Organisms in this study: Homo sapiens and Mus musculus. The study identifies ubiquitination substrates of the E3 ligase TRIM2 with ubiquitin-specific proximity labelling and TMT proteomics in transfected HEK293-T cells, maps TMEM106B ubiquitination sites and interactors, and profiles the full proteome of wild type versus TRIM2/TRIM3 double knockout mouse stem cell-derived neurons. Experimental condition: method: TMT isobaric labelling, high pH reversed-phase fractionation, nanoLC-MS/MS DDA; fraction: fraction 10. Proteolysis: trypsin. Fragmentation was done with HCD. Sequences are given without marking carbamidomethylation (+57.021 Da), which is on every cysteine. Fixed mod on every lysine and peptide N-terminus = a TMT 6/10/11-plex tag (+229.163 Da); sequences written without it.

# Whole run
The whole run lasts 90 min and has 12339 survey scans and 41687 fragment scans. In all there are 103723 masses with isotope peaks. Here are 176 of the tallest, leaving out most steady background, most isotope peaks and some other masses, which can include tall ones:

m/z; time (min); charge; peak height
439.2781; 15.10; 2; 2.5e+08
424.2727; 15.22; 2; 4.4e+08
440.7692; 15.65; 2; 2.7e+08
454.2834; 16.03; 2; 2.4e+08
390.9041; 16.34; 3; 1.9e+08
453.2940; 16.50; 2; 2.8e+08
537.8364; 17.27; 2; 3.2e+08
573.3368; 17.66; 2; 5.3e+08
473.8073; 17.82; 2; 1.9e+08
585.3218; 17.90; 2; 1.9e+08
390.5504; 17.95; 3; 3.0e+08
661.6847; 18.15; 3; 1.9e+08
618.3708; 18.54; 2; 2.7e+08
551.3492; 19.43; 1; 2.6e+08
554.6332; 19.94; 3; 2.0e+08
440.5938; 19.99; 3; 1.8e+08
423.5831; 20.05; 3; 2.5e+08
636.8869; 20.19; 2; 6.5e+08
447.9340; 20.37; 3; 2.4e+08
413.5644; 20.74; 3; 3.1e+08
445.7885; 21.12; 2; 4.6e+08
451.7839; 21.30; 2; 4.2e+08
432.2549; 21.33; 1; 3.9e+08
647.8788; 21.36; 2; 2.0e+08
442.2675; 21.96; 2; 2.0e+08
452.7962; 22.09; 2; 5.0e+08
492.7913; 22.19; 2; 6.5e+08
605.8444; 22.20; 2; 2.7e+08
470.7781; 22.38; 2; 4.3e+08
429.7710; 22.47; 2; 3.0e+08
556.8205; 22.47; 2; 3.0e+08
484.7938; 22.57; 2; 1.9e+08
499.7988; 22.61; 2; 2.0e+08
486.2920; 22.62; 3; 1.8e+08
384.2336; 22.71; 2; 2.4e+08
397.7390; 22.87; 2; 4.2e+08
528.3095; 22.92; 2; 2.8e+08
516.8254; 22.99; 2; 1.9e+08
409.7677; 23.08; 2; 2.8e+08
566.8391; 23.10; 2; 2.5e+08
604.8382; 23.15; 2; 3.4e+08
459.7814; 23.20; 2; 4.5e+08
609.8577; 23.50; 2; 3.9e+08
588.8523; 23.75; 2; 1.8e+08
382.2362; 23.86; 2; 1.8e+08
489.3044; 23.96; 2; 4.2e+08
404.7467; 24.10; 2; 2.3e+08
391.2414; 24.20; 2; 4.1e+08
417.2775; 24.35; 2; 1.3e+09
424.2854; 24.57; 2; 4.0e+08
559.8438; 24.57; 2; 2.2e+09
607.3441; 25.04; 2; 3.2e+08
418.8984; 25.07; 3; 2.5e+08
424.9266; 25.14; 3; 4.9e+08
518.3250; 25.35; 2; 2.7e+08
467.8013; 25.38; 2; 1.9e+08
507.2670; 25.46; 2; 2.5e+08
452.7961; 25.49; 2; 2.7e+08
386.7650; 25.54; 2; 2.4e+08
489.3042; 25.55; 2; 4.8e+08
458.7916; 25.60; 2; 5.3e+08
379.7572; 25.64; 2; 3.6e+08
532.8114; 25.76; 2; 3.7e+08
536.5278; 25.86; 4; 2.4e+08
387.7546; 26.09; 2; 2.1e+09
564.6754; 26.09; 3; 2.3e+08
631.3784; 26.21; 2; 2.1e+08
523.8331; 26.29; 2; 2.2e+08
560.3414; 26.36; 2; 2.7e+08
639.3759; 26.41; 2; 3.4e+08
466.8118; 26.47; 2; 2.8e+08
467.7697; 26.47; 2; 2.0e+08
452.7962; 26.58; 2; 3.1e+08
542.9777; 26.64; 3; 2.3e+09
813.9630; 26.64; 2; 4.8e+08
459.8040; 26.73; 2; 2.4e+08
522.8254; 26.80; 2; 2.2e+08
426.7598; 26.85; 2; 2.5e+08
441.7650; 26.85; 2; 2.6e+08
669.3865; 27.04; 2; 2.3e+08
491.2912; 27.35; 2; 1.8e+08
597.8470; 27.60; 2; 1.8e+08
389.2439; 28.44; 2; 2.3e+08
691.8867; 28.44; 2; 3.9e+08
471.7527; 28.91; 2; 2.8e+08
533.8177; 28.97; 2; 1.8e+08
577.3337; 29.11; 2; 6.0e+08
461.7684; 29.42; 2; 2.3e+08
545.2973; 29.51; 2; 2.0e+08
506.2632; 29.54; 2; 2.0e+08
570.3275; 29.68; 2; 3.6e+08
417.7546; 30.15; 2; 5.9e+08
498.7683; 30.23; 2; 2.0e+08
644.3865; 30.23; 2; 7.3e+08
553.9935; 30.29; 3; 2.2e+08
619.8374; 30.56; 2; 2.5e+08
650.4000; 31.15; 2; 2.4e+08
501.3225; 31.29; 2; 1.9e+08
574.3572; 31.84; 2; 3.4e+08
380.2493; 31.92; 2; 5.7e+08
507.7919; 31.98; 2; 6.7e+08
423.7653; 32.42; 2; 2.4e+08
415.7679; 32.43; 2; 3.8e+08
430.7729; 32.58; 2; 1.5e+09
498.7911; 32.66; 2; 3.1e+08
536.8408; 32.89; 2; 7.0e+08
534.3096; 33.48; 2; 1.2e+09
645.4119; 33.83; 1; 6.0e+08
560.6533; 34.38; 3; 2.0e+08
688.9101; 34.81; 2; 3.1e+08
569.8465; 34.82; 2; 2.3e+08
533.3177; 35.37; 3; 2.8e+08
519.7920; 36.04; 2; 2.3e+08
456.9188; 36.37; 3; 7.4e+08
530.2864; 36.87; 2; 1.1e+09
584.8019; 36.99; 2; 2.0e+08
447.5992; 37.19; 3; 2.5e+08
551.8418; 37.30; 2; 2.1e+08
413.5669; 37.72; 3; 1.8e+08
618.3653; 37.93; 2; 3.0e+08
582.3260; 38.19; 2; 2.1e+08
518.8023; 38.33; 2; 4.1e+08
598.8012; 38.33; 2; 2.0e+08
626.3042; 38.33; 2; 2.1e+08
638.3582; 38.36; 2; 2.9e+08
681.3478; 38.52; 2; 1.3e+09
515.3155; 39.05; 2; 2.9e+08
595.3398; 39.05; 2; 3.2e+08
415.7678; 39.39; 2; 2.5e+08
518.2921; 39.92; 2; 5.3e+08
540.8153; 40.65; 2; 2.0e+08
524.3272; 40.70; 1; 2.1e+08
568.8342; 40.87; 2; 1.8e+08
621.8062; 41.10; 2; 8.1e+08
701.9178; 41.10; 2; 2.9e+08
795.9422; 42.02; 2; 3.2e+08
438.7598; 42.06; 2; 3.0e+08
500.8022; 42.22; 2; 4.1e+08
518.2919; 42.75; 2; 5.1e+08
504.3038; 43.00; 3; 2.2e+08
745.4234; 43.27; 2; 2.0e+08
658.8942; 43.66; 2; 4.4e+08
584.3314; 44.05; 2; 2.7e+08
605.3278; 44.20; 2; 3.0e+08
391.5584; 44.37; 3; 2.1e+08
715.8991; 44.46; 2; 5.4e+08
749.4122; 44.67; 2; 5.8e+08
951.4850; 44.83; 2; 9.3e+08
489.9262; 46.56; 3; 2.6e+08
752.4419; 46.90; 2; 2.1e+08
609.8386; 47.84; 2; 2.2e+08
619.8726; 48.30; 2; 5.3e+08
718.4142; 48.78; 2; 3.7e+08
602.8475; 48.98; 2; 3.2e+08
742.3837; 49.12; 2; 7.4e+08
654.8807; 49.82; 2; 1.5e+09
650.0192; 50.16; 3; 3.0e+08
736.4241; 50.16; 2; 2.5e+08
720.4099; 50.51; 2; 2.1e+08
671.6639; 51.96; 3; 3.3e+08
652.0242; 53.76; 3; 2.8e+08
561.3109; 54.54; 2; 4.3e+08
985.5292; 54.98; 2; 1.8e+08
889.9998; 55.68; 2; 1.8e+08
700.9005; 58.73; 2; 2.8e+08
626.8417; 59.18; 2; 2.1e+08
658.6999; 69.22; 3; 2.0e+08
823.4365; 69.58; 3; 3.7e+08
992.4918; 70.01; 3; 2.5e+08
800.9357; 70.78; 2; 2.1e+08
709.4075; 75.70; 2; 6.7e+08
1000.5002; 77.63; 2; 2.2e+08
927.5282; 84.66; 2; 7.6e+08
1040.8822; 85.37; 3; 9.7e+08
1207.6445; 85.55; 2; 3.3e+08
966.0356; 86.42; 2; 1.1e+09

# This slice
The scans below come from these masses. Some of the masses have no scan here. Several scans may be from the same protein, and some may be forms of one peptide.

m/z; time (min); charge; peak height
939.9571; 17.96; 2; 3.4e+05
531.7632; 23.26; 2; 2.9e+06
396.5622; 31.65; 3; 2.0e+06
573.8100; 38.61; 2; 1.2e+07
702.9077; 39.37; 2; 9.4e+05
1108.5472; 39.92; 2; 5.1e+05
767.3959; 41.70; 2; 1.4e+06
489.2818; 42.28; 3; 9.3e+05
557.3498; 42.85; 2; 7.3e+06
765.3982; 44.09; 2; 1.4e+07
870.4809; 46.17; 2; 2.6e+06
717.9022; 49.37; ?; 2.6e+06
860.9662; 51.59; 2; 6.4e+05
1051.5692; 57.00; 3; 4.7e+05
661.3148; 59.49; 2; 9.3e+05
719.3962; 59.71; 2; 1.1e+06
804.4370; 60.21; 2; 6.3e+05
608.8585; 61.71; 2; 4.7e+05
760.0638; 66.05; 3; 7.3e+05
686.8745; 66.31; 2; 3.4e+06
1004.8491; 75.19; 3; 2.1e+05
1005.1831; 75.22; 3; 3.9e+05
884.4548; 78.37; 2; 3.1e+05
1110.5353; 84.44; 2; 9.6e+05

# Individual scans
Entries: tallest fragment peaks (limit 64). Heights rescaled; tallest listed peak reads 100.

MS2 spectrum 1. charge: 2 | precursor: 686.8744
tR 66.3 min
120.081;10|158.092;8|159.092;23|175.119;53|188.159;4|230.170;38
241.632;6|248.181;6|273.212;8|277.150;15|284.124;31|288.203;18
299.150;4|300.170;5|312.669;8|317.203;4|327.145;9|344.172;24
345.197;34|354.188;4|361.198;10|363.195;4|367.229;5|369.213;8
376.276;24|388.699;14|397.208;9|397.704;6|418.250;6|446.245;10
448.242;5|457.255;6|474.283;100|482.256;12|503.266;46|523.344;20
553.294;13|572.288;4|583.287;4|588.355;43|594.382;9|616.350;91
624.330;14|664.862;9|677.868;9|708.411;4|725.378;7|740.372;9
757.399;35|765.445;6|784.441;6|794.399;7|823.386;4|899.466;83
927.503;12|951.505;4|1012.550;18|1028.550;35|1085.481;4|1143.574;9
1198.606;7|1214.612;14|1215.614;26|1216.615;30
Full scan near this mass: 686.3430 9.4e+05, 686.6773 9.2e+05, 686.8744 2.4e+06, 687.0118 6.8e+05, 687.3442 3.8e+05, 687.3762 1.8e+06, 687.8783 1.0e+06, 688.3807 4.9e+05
Peak identities: 175.119 (y1), 361.198 (y2), 474.283 (y3), 757.399 (y6), 927.503 (y8), 1028.550 (y9), 345.197 (b1), 446.245 (b2), 503.266 (b3), 616.350 (b4), 784.441 (b6), 899.466 (b7), 1012.550 (b8), 158.092 (y1-NH3), 344.172 (y2-NH3), 457.255 (y3-NH3), 572.288 (y4-NH3), 740.372 (y6-NH3), 317.203 (a1), 418.250 (a2), 588.355 (a4), 677.868 (prec-H2O^2), 284.124 (internal PAD), 300.170 (internal IW), 369.213 (internal TGIP), 397.208 (internal IPAD), 583.287 (internal PADIW), 159.092 (W immonium), 230.170 (intact tag)
Rank 1: DTGIPADIWR, 99%
Source protein: Methionine--tRNA ligase, cytoplasmic (Mars1, Q68FL6)

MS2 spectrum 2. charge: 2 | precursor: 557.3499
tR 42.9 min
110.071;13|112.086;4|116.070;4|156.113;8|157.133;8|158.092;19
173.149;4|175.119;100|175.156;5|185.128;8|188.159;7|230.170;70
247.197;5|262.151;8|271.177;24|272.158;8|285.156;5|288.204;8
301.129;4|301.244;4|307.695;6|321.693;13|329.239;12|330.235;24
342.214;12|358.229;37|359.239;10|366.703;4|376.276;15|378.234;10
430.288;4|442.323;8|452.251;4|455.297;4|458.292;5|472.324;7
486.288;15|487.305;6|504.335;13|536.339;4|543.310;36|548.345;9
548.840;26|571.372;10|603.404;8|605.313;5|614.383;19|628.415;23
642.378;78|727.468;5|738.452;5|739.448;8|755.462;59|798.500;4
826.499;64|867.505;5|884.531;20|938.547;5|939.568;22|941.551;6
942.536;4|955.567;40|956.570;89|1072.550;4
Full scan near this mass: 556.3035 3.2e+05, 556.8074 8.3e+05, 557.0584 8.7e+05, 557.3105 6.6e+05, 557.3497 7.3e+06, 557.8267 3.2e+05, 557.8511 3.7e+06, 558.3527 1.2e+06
Peak identities: 175.119 (y1), 288.204 (y2), 359.239 (y3), 472.324 (y4), 628.415 (y6), 358.229 (b1), 486.288 (b2), 543.310 (b3), 642.378 (b4), 755.462 (b5), 826.499 (b6), 158.092 (y1-NH3), 271.177 (y2-NH3), 342.214 (y3-NH3), 455.297 (y4-NH3), 739.448 (y7-NH3), 330.235 (a1), 458.292 (a2), 614.383 (a4), 727.468 (a5), 798.500 (a6), 548.345 (prec-H2O^2), 548.840 (prec-NH3^2), 157.133 (internal LA-CO), 185.128 (internal LA), 285.156 (internal QGV), 112.086 (R-NH3 immonium), 230.170 (intact tag)
Rank 1: QQGVLALR, 99%
Source protein: Methionine--tRNA ligase, cytoplasmic (Mars1, Q68FL6)

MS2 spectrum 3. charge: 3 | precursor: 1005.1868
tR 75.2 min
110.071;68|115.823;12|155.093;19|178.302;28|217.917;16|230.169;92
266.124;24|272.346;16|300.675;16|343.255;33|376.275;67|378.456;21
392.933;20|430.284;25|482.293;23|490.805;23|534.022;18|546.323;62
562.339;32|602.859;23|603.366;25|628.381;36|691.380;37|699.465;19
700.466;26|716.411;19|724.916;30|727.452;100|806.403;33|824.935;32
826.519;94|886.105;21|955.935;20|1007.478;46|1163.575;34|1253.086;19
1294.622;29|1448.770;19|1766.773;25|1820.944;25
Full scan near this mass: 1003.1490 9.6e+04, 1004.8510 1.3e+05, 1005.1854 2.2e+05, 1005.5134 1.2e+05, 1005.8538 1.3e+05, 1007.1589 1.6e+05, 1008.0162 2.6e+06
Peak identities: 376.275 (y1), 562.339 (y3), 691.380 (y4), 806.403 (y5), 1007.478 (y7), 1163.575 (y9), 1294.622 (y10), 343.255 (b1), 430.284 (b2), 628.381 (b4), 727.452 (b5), 826.519 (b6), 482.293 (b7^2), 546.323 (b8^2), 602.859 (b9^2), 266.124 (internal HQ), 110.071 (H immonium), 230.169 (intact tag), 603.366 (b9^2 M+1)
Rank 1: LSPTVVHQLQDEAAMGVNSDEGEK picked at isotope +1, 85%; or LSPTVVHQLQ[Deamidated]DEAAMGVNSDEGEK, 15%
A deamidated peptide is hard to tell from a heavier isotope of the unmodified one.
Source protein: Myelin transcription factor 1 (Myt1, Q8CFC2)

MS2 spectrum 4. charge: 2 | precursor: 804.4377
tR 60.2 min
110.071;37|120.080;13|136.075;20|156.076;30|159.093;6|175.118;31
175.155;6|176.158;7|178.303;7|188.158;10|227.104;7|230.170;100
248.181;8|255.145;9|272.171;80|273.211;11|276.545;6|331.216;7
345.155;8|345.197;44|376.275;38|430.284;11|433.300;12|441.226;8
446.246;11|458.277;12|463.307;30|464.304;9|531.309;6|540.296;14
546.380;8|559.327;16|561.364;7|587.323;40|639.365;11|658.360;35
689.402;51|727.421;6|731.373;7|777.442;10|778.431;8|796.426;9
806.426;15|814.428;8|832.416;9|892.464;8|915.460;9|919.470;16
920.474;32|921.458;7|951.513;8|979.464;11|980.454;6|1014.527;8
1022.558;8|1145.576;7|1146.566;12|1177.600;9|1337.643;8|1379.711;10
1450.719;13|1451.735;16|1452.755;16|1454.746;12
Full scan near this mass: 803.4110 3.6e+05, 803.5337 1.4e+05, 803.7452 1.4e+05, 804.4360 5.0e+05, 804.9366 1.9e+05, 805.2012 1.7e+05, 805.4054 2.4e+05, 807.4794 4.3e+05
Peak identities: 376.275 (y1), 463.307 (y2), 689.402 (y4), 345.197 (b1), 458.277 (b2), 587.323 (b3), 658.360 (b4), 919.470 (b6), 1145.576 (b8), 430.284 (a2), 559.327 (a3), 120.080 (F immonium), 230.170 (intact tag)
Rank 1: DLEAFNPESK, 99%
Source protein: BCL-6 corepressor (Bcor, Q8CGN4)

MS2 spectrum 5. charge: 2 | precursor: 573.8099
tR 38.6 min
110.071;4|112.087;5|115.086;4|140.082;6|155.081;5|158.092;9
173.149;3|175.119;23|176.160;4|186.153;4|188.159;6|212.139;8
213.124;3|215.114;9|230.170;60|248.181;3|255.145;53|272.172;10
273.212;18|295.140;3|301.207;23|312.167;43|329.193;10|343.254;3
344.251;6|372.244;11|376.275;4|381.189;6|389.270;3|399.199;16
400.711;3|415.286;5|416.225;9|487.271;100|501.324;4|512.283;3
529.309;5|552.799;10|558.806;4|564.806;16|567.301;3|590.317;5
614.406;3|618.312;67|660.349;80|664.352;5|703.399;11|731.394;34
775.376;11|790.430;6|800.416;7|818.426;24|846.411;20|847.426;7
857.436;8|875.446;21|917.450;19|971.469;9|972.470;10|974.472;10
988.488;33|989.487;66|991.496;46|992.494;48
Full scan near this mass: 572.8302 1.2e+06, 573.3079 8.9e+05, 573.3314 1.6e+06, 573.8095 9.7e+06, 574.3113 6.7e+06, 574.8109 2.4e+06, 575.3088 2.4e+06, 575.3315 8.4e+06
Peak identities: 175.119 (y1), 272.172 (y2), 329.193 (y3), 416.225 (y4), 529.309 (y5), 660.349 (y6), 775.376 (y7), 846.411 (y8), 301.207 (b1), 372.244 (b2), 487.271 (b3), 618.312 (b4), 731.394 (b5), 818.426 (b6), 875.446 (b7), 158.092 (y1-NH3), 255.145 (y2-NH3), 312.167 (y3-NH3), 399.199 (y4-NH3), 512.283 (y5-NH3), 800.416 (b6-H2O), 857.436 (b7-H2O), 273.212 (a1), 344.251 (a2), 590.317 (a4), 703.399 (a5), 790.430 (a6), 564.806 (prec-H2O^2), 155.081 (internal GP), 112.087 (R-NH3 immonium), 230.170 (intact tag)
Rank 1: AADMLSGPR, 99%
Source protein: Delta-1-pyrroline-5-carboxylate dehydrogenase, mitochondrial (Aldh4a1, Q8CHT0)

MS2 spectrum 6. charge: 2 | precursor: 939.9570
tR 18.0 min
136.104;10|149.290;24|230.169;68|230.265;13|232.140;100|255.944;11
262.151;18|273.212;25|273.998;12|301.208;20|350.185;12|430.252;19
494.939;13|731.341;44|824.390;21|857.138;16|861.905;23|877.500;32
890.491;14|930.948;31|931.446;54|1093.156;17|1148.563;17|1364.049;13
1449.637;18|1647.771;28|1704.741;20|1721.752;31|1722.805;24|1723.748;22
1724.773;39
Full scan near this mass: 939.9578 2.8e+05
Peak identities: 232.140 (y2), 890.491 (y6), 1148.563 (y8), 1449.637 (y11), 301.208 (b1), 430.252 (b2), 731.341 (b5), 1647.771 (b11), 824.390 (b11^2), 273.212 (a1), 930.948 (prec-H2O^2), 931.446 (prec-NH3^2), 230.169 (intact tag)
Rank 1: AEGEDEEGKEDGR, 90%
Source protein: a variant or close relative of A-kinase anchor protein 8-like (Akap8l, Q9R0L7)

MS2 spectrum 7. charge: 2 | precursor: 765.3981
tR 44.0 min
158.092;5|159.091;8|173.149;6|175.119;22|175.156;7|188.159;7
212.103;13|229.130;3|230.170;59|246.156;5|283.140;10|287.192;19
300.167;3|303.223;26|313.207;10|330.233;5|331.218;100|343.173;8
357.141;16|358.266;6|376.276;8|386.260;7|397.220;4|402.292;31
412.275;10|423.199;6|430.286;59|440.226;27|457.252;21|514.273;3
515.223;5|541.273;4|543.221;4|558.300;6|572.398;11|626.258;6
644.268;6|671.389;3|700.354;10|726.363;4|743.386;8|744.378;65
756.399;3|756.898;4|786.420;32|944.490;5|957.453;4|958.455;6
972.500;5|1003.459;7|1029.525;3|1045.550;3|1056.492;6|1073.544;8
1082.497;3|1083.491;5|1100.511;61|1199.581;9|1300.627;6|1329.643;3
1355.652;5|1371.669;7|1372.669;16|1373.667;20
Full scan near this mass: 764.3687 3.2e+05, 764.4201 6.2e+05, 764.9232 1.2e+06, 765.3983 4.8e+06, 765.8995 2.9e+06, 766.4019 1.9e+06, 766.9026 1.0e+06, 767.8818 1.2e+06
Peak identities: 175.119 (y1), 246.156 (y2), 457.252 (y4), 558.300 (y5), 744.378 (y6), 1003.459 (y9), 1100.511 (y10), 1199.581 (y11), 331.218 (b1), 430.286 (b2), 671.389 (b5), 786.420 (b6), 972.500 (b7), 1073.544 (b8), 158.092 (y1-NH3), 229.130 (y2-NH3), 343.173 (y3-NH3), 440.226 (y4-NH3), 541.273 (y5-NH3), 726.363 (y6-H2O), 1082.497 (y10-H2O), 1083.491 (y10-NH3), 412.275 (b2-H2O), 303.223 (a1), 402.292 (a2), 1045.550 (a8), 756.399 (prec-H2O^2), 212.103 (internal PN), 283.140 (internal PNA), 357.141 (internal PGSD), 543.221 (internal PGSDW), 644.268 (internal PGSDWT), 159.091 (W immonium), 230.170 (intact tag), 756.898 (prec-H2O^2 M+1)
Rank 1: TVPGSDWTPNAR, 99%
Source protein: Methionine--tRNA ligase, cytoplasmic (Mars1, Q68FL6)

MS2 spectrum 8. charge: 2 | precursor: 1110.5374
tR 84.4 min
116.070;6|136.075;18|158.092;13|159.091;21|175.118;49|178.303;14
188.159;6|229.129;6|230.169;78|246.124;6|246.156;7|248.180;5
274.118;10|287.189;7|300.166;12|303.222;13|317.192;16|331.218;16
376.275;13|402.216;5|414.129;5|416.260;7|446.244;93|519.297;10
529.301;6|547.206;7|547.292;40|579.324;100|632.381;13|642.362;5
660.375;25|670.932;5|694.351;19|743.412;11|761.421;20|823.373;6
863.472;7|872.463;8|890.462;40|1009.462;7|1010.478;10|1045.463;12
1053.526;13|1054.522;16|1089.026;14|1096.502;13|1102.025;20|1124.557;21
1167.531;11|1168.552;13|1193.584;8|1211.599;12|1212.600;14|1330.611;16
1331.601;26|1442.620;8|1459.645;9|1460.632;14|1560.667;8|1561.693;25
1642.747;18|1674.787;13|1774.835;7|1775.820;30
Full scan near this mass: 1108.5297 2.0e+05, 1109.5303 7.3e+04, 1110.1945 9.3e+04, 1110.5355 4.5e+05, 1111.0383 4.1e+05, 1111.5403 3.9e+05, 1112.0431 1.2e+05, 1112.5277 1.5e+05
Peak identities: 175.118 (y1), 246.156 (y2), 317.192 (y3), 416.260 (y4), 579.324 (y5), 694.351 (y6), 1009.462 (y8), 1096.502 (y9), 1167.531 (y10), 1330.611 (y11), 1459.645 (y12), 1774.835 (y15), 331.218 (b1), 446.244 (b2), 547.292 (b3), 660.375 (b4), 761.421 (b5), 890.462 (b6), 1053.526 (b7), 1124.557 (b8), 1211.599 (b9), 158.092 (y1-NH3), 229.129 (y2-NH3), 300.166 (y3-NH3), 1442.620 (y12-NH3), 642.362 (b4-H2O), 743.412 (b5-H2O), 872.463 (b6-H2O), 1193.584 (b9-H2O), 303.222 (a1), 519.297 (a3), 632.381 (a4), 1102.025 (prec-NH3^2), 246.124 (internal SW-CO), 274.118 (internal SW), 136.075 (Y immonium), 159.091 (W immonium), 230.169 (intact tag), 1054.522 (b7 M+1), 1212.600 (b9 M+1)
Rank 1: TDTLTEYASWEDYVAAR, 99%
Source protein: Adhesion G protein-coupled receptor L1 (Adgrl1, Q80TR1)

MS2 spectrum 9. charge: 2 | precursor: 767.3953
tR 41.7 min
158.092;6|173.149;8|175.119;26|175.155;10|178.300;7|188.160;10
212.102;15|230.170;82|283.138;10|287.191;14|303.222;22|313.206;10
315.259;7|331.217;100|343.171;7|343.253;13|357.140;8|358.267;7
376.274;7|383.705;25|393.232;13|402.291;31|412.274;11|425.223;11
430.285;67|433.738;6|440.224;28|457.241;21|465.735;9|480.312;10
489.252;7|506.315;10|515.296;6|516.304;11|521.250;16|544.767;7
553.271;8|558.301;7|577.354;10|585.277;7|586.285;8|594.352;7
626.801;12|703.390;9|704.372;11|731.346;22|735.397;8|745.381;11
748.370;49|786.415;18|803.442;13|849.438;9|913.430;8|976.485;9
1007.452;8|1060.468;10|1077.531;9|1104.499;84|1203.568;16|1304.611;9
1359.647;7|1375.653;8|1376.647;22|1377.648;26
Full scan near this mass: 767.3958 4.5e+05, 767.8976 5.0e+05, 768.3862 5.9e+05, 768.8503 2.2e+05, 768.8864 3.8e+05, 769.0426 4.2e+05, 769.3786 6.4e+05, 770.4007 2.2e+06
Against scan 7, the neutral mass is about 3.99 Da heavier. Shared peaks include that scan's b1, b2, b6, y1 and y5. Shifted by that mass: scan 7's b7 to 976.485, b8 to 1077.531, y6 to 748.370, y9 to 1007.452, y10 to 1104.499.
Peak identities: 175.119 (y1), 558.301 (y5), 748.370 (y6), 1007.452 (y9), 1104.499 (y10), 1203.568 (y11), 331.217 (b1), 430.285 (b2), 786.415 (b6), 976.485 (b7), 1077.531 (b8), 158.092 (y1-NH3), 343.171 (y3-NH3), 440.224 (y4-NH3), 731.346 (y6-NH3), 412.274 (b2-H2O), 303.222 (a1), 402.291 (a2), 212.102 (internal PN), 283.138 (internal PNA), 357.140 (internal PGSD), 230.170 (intact tag)
Rank 1: TVPGSDW[Trp->Kynurenin]TPNAR, 90%
Source protein: Methionine--tRNA ligase, cytoplasmic (Mars1, Q68FL6)

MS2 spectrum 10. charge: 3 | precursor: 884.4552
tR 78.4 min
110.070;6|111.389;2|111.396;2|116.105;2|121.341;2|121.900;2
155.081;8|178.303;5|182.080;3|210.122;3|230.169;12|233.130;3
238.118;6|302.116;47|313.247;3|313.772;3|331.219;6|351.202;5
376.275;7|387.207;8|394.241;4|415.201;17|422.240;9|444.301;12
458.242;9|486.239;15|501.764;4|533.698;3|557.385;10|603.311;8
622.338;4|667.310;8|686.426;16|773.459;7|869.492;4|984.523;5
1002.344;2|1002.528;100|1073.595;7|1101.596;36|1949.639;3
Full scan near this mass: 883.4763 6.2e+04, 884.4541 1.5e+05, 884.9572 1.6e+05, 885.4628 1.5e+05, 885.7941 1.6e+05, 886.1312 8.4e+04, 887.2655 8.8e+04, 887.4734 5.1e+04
Peak identities: no assignments
Rank 1: unassigned

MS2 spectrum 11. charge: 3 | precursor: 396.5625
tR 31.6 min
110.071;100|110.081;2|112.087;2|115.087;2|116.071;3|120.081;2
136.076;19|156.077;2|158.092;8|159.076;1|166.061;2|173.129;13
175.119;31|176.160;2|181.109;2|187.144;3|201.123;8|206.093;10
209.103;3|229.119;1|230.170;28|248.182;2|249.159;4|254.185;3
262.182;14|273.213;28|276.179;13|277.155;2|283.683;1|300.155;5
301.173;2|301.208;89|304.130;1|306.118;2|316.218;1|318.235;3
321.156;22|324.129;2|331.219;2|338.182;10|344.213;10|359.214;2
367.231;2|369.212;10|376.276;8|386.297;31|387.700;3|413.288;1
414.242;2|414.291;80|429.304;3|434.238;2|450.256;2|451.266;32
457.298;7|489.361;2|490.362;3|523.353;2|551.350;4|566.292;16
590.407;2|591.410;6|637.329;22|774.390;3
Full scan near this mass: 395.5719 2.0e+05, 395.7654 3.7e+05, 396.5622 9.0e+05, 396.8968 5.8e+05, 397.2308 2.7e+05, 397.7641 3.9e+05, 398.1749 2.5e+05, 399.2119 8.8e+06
Peak identities: 175.119 (y1), 338.182 (y2), 451.266 (y3), 566.292 (y4), 637.329 (y5), 774.390 (y6), 387.700 (y6^2), 301.208 (b1), 414.291 (b2), 551.350 (b3), 276.179 (b3^2), 369.212 (b5^2), 158.092 (y1-NH3), 321.156 (y2-NH3), 434.238 (y3-NH3), 273.213 (a1), 386.297 (a2), 523.353 (a3), 181.109 (internal HA-CO), 201.123 (internal DI-CO), 209.103 (internal HA), 229.119 (internal DI), 249.159 (internal IY-CO), 277.155 (internal IY), 300.155 (internal ADI), 324.129 (internal HAD), 110.071 (H immonium), 112.087 (R-NH3 immonium), 136.076 (Y immonium), 230.170 (intact tag)
Rank 1: AIHADIYR, 99%
Source protein: Methionine--tRNA ligase, cytoplasmic (Mars1, Q68FL6)

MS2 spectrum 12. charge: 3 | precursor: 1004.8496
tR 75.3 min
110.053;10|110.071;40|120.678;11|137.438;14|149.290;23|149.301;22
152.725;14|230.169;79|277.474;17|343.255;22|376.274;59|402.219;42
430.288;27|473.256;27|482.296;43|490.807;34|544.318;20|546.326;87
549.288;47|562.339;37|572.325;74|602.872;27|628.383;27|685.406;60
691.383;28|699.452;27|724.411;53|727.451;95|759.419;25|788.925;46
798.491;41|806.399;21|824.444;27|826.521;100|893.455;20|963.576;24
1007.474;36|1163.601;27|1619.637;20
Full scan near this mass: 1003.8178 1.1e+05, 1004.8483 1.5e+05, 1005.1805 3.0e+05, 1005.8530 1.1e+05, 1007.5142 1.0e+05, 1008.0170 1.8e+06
Peak identities: 376.274 (y1), 562.339 (y3), 691.383 (y4), 806.399 (y5), 893.455 (y6), 1007.474 (y7), 343.255 (b1), 430.288 (b2), 628.383 (b4), 727.451 (b5), 826.521 (b6), 963.576 (b7), 482.296 (b7^2), 546.326 (b8^2), 602.872 (b9^2), 724.411 (b11^2), 788.925 (b12^2), 824.444 (b13^2), 544.318 (y3-H2O), 110.071 (H immonium), 230.169 (intact tag)
Rank 1: LSPTVVHQLQDEAAMGVNSDEGEK, 99%
Source protein: Myelin transcription factor 1 (Myt1, Q8CFC2)

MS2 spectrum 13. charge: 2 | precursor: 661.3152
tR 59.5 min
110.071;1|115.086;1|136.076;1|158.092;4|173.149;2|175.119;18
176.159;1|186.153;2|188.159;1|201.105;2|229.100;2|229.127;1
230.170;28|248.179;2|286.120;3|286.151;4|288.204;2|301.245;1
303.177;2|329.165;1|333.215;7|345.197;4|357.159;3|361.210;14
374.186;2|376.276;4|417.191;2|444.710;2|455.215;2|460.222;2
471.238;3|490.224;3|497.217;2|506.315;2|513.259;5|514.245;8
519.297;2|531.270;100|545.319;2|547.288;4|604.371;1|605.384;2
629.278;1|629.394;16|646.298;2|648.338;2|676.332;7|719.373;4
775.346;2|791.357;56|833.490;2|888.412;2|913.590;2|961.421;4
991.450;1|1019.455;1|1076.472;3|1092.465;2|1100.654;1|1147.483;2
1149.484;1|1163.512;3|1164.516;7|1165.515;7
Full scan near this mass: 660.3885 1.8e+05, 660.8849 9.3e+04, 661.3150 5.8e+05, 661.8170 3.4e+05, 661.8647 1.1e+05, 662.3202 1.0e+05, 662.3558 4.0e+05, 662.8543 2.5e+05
Peak identities: 175.119 (y1), 303.177 (y3), 531.270 (y5), 646.298 (y6), 775.346 (y7), 961.421 (y8), 361.210 (b1), 547.288 (b2), 676.332 (b3), 791.357 (b4), 888.412 (b5), 1019.455 (b6), 1076.472 (b7), 158.092 (y1-NH3), 229.127 (y2-NH3), 286.151 (y3-NH3), 417.191 (y4-NH3), 514.245 (y5-NH3), 333.215 (a1), 519.297 (a2), 648.338 (a3), 991.450 (a6), 201.105 (internal PM-CO), 229.100 (internal PM), 286.120 (internal PMG), 357.159 (internal PMGA), 230.170 (intact tag)
Rank 1: MWEDPMGAR, 99%
Source protein: A-kinase anchor protein 8-like (Akap8l, Q9R0L7)

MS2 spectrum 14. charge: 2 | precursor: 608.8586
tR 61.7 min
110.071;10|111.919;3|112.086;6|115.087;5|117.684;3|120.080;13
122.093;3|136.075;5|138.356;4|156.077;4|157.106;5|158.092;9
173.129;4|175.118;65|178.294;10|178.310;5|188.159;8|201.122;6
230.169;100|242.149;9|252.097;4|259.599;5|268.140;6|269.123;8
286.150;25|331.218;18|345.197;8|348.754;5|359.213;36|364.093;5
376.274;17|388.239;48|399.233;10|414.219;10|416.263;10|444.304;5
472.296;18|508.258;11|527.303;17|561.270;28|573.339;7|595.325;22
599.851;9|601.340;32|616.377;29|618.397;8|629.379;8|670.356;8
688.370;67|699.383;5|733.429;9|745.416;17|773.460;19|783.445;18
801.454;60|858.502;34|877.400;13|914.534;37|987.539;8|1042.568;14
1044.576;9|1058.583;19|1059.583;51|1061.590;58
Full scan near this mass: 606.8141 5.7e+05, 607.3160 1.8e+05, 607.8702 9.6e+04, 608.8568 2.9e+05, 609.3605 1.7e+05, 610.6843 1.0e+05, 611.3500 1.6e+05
Peak identities: 175.118 (y1), 416.263 (y3), 616.377 (y5), 745.416 (y6), 858.502 (y7), 359.213 (b1), 472.296 (b2), 601.340 (b3), 688.370 (b4), 801.454 (b5), 914.534 (b6), 157.106 (y1-H2O), 158.092 (y1-NH3), 286.150 (y2-NH3), 399.233 (y3-NH3), 670.356 (b4-H2O), 783.445 (b5-H2O), 331.218 (a1), 444.304 (a2), 573.339 (a3), 773.460 (a5), 599.851 (prec-H2O^2), 173.129 (internal SI-CO), 201.122 (internal SI), 242.149 (internal LQ), 112.086 (R-NH3 immonium), 230.169 (intact tag)
Rank 1: ELESILQR, 99%
Source protein: Homeobox protein Rhox5 (Rhox5, P52651)

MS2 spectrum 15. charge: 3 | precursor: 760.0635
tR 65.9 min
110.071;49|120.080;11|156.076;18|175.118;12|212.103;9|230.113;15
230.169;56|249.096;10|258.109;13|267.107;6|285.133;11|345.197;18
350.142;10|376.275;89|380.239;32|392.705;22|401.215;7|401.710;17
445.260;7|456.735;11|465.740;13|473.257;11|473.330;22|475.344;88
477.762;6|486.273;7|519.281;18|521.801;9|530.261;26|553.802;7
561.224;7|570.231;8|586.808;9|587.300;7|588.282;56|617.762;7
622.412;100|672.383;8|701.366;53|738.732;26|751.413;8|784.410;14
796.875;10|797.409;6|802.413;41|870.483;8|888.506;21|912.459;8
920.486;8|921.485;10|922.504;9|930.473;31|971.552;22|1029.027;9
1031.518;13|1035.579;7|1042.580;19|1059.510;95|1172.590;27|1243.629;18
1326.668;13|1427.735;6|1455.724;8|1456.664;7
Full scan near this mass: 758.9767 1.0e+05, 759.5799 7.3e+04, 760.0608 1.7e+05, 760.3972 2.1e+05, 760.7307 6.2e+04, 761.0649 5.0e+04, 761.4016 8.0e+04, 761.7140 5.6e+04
Peak identities: 376.275 (y1), 475.344 (y2), 622.412 (y3), 380.239 (y4^2), 888.506 (y5), 553.802 (y7^2), 345.197 (b1), 473.257 (b2), 588.282 (b3), 701.366 (b4), 802.413 (b5), 930.473 (b6), 1059.510 (b7), 1172.590 (b8), 1243.629 (b9), 971.552 (y6-CH4SO), 1042.580 (y7-CH4SO), 521.801 (y7-CH4SO^2), 784.410 (b5-H2O), 912.459 (b6-H2O), 1326.668 (b10-CH4SO), 1455.724 (b11-CH4SO), 445.260 (a2), 1031.518 (a7), 738.732 (prec-CH4SO^3), 212.103 (internal TQ-H2O), 230.113 (internal TQ), 249.096 (internal EH-H2O), 258.109 (internal QE), 267.107 (internal EH), 285.133 (internal HF), 110.071 (H immonium), 120.080 (F immonium), 230.169 (intact tag)
Rank 1: DQDLTQEIAM[Oxidation]EHFVK, 99%
Source protein: A-kinase anchor protein 8-like (Akap8l, Q9R0L7)

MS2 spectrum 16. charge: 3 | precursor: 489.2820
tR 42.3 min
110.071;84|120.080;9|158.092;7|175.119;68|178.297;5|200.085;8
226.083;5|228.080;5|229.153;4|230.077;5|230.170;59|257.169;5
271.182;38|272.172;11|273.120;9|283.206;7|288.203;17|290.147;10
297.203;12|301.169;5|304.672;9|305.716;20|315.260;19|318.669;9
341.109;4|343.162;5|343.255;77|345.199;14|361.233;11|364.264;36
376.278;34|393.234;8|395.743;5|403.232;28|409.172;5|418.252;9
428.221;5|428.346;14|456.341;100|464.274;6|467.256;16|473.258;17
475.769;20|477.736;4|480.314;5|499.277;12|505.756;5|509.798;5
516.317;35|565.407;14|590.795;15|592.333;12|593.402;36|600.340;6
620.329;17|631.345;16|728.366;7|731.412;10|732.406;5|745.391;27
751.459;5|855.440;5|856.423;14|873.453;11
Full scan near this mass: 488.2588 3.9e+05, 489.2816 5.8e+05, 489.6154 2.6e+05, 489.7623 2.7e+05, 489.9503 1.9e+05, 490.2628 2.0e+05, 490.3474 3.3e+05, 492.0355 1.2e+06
Peak identities: 175.119 (y1), 290.147 (y2), 403.232 (y3), 516.317 (y4), 631.345 (y5), 745.391 (y6), 873.453 (y7), 505.756 (y8^2), 343.255 (b1), 456.341 (b2), 593.402 (b3), 297.203 (b3^2), 361.233 (b4^2), 418.252 (b5^2), 475.769 (b6^2), 158.092 (y1-NH3), 273.120 (y2-NH3), 728.366 (y6-NH3), 855.440 (y7-H2O), 856.423 (y7-NH3), 428.221 (y7-H2O^2), 467.256 (b6-NH3^2), 315.260 (a1), 428.346 (a2), 565.407 (a3), 230.077 (internal ND), 343.162 (internal NDI), 110.071 (H immonium), 230.170 (intact tag)
Rank 1: LIHQNDIIDR, 99%
Source protein: Cytosolic carboxypeptidase 1 (Agtpbp1, Q641K1)

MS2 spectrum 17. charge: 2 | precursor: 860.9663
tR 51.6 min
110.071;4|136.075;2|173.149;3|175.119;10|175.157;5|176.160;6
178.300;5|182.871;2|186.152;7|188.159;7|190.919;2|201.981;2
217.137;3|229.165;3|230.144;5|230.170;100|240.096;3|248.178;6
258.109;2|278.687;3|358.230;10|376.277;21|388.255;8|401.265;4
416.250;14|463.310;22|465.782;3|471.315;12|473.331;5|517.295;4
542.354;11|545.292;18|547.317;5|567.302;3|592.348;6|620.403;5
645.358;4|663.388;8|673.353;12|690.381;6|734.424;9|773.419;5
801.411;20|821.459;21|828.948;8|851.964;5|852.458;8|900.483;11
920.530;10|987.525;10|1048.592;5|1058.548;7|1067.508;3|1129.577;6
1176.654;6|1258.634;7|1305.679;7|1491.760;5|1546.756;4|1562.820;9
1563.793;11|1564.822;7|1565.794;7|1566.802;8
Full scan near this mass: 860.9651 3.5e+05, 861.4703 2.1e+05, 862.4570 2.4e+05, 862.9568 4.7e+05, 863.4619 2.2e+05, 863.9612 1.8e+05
Peak identities: 376.277 (y1), 463.310 (y2), 592.348 (y3), 663.388 (y4), 734.424 (y5), 821.459 (y6), 920.530 (y7), 1048.592 (y8), 1176.654 (y9), 1305.679 (y10), 416.250 (b1), 545.292 (b2), 673.353 (b3), 801.411 (b4), 900.483 (b5), 987.525 (b6), 1058.548 (b7), 1129.577 (b8), 1258.634 (b9), 388.255 (a1), 517.295 (a2), 645.358 (a3), 773.419 (a4), 851.964 (prec-H2O^2), 852.458 (prec-NH3^2), 258.109 (internal EQ), 230.170 (intact tag)
Rank 1: WEQQVSAAESK, 99%
Source protein: BCL-6 corepressor (Bcor, Q8CGN4)

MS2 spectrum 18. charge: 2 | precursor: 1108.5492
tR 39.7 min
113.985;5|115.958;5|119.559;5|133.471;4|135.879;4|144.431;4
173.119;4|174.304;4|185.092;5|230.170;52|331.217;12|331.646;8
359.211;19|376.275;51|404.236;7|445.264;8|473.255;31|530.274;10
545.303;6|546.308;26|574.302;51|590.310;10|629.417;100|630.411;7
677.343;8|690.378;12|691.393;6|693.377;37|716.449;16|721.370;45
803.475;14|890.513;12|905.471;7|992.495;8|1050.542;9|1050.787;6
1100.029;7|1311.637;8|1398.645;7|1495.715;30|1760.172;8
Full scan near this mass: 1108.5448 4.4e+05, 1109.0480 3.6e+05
Peak identities: 376.275 (y1), 629.417 (y4), 716.449 (y5), 803.475 (y6), 890.513 (y7), 1050.542 (y8), 1311.637 (y11), 1495.715 (y13), 359.211 (b1), 473.255 (b2), 574.302 (b3), 721.370 (b4), 992.495 (b7), 331.217 (a1), 445.264 (a2), 546.308 (a3), 693.377 (a4), 1100.029 (prec-NH3^2), 185.092 (internal PS), 230.170 (intact tag)
Rank 1: ENTFPSSSSCSSSPGVK, 99%
Source protein: Myelin transcription factor 1 (Myt1, Q8CFC2)

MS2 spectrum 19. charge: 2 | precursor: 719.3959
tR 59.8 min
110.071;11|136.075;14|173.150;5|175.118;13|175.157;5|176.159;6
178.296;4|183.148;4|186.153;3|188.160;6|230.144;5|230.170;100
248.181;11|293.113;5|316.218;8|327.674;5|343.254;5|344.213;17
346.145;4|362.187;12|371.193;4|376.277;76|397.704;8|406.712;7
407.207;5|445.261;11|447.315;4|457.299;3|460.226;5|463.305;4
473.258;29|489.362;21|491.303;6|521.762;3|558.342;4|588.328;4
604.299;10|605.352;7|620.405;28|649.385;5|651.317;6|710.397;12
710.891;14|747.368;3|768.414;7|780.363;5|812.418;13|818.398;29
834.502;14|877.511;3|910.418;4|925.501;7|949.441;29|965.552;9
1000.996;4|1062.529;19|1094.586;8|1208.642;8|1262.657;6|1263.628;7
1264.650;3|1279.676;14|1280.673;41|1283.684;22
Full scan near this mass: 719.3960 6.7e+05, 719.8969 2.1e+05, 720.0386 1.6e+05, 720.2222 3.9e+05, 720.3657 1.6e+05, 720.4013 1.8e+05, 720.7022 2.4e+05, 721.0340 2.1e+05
Peak identities: 376.277 (y1), 489.362 (y2), 620.405 (y3), 834.502 (y5), 965.552 (y6), 1094.586 (y7), 344.213 (b1), 473.258 (b2), 604.299 (b3), 818.398 (b5), 949.441 (b6), 1062.529 (b7), 316.218 (a1), 445.261 (a2), 710.397 (prec-H2O^2), 710.891 (prec-NH3^2), 346.145 (internal MDV), 230.170 (intact tag)
Rank 1: NEMDVMIK, 99%
Source protein: Inositol monophosphatase 1 (Impa1, O55023)
Probable co-eluting peptide: HSEASAIVEYAYNDK (3+, m/z 719.04): 491.303 (y2), 605.352 (y3), 768.414 (y4), 812.418 (b6), 925.501 (b7)

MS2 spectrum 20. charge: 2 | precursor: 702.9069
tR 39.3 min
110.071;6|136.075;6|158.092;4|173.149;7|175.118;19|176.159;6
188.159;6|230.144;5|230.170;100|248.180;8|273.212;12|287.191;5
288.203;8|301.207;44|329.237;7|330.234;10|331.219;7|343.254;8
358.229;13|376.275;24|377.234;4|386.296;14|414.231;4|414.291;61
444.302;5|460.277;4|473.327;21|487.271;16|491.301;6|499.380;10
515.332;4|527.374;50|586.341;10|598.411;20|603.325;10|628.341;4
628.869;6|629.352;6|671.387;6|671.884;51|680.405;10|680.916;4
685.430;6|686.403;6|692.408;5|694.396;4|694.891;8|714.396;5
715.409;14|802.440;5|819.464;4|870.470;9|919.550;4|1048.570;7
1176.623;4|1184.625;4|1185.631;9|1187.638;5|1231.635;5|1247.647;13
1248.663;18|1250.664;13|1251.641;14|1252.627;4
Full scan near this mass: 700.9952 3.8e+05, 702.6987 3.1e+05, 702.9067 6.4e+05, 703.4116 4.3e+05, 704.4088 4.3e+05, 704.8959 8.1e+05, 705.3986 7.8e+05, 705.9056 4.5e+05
Peak identities: no assignments
Rank 1: no reliable match

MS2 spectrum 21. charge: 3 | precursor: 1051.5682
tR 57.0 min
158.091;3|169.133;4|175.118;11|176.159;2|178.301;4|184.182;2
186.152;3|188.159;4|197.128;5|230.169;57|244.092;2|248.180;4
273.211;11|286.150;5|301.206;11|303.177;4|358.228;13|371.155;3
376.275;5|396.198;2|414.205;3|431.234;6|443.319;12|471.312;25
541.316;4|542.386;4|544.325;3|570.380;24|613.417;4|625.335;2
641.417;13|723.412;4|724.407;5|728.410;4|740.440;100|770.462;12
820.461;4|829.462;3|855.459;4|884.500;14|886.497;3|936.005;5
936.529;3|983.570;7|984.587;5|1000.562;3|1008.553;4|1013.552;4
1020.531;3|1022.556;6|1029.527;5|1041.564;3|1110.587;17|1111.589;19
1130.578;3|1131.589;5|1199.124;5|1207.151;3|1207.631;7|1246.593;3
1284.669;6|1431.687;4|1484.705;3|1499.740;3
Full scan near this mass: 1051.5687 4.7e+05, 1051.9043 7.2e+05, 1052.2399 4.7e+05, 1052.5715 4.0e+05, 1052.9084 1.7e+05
Peak identities: 175.118 (y1), 303.177 (y2), 431.234 (y3), 544.325 (y4), 740.440 (y6), 855.459 (y7), 1110.587 (y10), 820.461 (y13^2), 301.206 (b1), 358.228 (b2), 471.312 (b3), 570.380 (b4), 641.417 (b5), 770.462 (b6), 884.500 (b7), 983.570 (b8), 158.091 (y1-NH3), 286.150 (y2-NH3), 414.205 (y3-NH3), 723.412 (y6-NH3), 273.211 (a1), 443.319 (a3), 542.386 (a4), 169.133 (internal PV-CO), 197.128 (internal PV), 244.092 (internal EN), 371.155 (internal PSAD), 230.169 (intact tag), 1111.589 (y10 M+1)
Rank 1: AGLVAENVGQDTEATKPSADPVIQQR, 99%
Source protein: BCL-6 corepressor (Bcor, Q8CGN4)

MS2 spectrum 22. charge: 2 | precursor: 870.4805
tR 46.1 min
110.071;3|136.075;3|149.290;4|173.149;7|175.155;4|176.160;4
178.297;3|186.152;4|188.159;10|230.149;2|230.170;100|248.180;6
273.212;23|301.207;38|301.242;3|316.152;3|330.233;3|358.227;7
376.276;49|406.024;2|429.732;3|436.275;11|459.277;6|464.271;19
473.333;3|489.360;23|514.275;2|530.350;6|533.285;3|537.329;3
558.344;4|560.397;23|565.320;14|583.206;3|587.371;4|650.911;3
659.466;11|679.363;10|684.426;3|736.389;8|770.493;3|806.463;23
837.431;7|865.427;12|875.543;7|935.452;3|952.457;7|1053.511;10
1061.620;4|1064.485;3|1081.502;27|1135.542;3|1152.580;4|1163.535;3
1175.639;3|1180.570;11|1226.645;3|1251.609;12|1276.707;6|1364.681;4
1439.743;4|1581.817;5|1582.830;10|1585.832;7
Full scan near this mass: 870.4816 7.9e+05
Peak identities: 376.276 (y1), 489.360 (y2), 560.397 (y3), 659.466 (y4), 875.543 (y6), 1175.639 (y9), 1276.707 (y10), 301.207 (b1), 464.271 (b2), 565.320 (b3), 679.363 (b4), 736.389 (b5), 865.427 (b6), 952.457 (b7), 1081.502 (b8), 1180.570 (b9), 1251.609 (b10), 1364.681 (b11), 770.493 (y5-H2O), 1064.485 (b8-NH3), 1163.535 (b9-NH3), 273.212 (a1), 436.275 (a2), 537.329 (a3), 837.431 (a6), 1053.511 (a8), 1152.580 (a9), 316.152 (internal SEV), 136.075 (Y immonium), 230.170 (intact tag)
Rank 1: AYTNGESEVAIK, 99%
Source protein: Sodium/potassium/calcium exchanger 3 (Slc24a3, Q99PD7)

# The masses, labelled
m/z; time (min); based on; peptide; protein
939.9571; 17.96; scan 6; AEGEDEEGKEDGR; a variant or close relative of Akap8l
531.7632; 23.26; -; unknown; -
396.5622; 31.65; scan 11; AIHADIYR; Mars1
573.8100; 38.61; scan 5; AADMLSGPR; Aldh4a1
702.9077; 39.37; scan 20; unknown; -
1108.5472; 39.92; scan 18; ENTFPSSSSCSSSPGVK; Myt1
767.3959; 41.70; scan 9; TVPGSDW[Trp->Kynurenin]TPNAR; Mars1
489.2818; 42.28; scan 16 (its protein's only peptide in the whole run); LIHQNDIIDR; Agtpbp1 (rests on one peptide)
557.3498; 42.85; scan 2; QQGVLALR; Mars1
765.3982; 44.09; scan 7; TVPGSDWTPNAR; Mars1
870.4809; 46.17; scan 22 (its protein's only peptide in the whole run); AYTNGESEVAIK; Slc24a3 (rests on one peptide)
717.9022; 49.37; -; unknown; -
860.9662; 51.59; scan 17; WEQQVSAAESK; Bcor
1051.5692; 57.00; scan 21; AGLVAENVGQDTEATKPSADPVIQQR; Bcor
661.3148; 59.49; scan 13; MWEDPMGAR; Akap8l
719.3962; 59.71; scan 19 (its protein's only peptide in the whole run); NEMDVMIK; Impa1 (rests on one peptide)
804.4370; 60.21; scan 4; DLEAFNPESK; Bcor
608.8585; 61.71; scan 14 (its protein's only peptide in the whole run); ELESILQR; Rhox5 (rests on one peptide)
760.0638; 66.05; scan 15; DQDLTQEIAM[Oxidation]EHFVK; Akap8l
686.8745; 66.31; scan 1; DTGIPADIWR; Mars1
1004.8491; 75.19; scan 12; LSPTVVHQLQDEAAMGVNSDEGEK; Myt1
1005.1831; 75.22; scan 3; LSPTVVHQLQDEAAMGVNSDEGEK picked at isotope +1; Myt1
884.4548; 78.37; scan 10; unknown; -
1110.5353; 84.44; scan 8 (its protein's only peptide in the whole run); TDTLTEYASWEDYVAAR; Adgrl1 (rests on one peptide)

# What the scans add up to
- Scans 1, 2, 7, 9 and 11: 4 peptides of Methionine--tRNA ligase, cytoplasmic (Mars1, Q68FL6). These scans cover residues 192-199, 340-347, 470-481 and 611-620 of its 902 residues.
- Scans 3, 12 and 18: 2 peptides of Myelin transcription factor 1 (Myt1, Q8CFC2). These scans cover residues 190-213 and 682-698 of its 1127 residues.
- Scans 4, 17 and 21: 3 peptides of BCL-6 corepressor (Bcor, Q8CGN4). These scans cover residues 825-850, 1221-1231 and 1716-1725 of its 1759 residues.
- Scans 6, 13 and 15: 3 peptides of A-kinase anchor protein 8-like (Akap8l, Q9R0L7) or of its close relatives.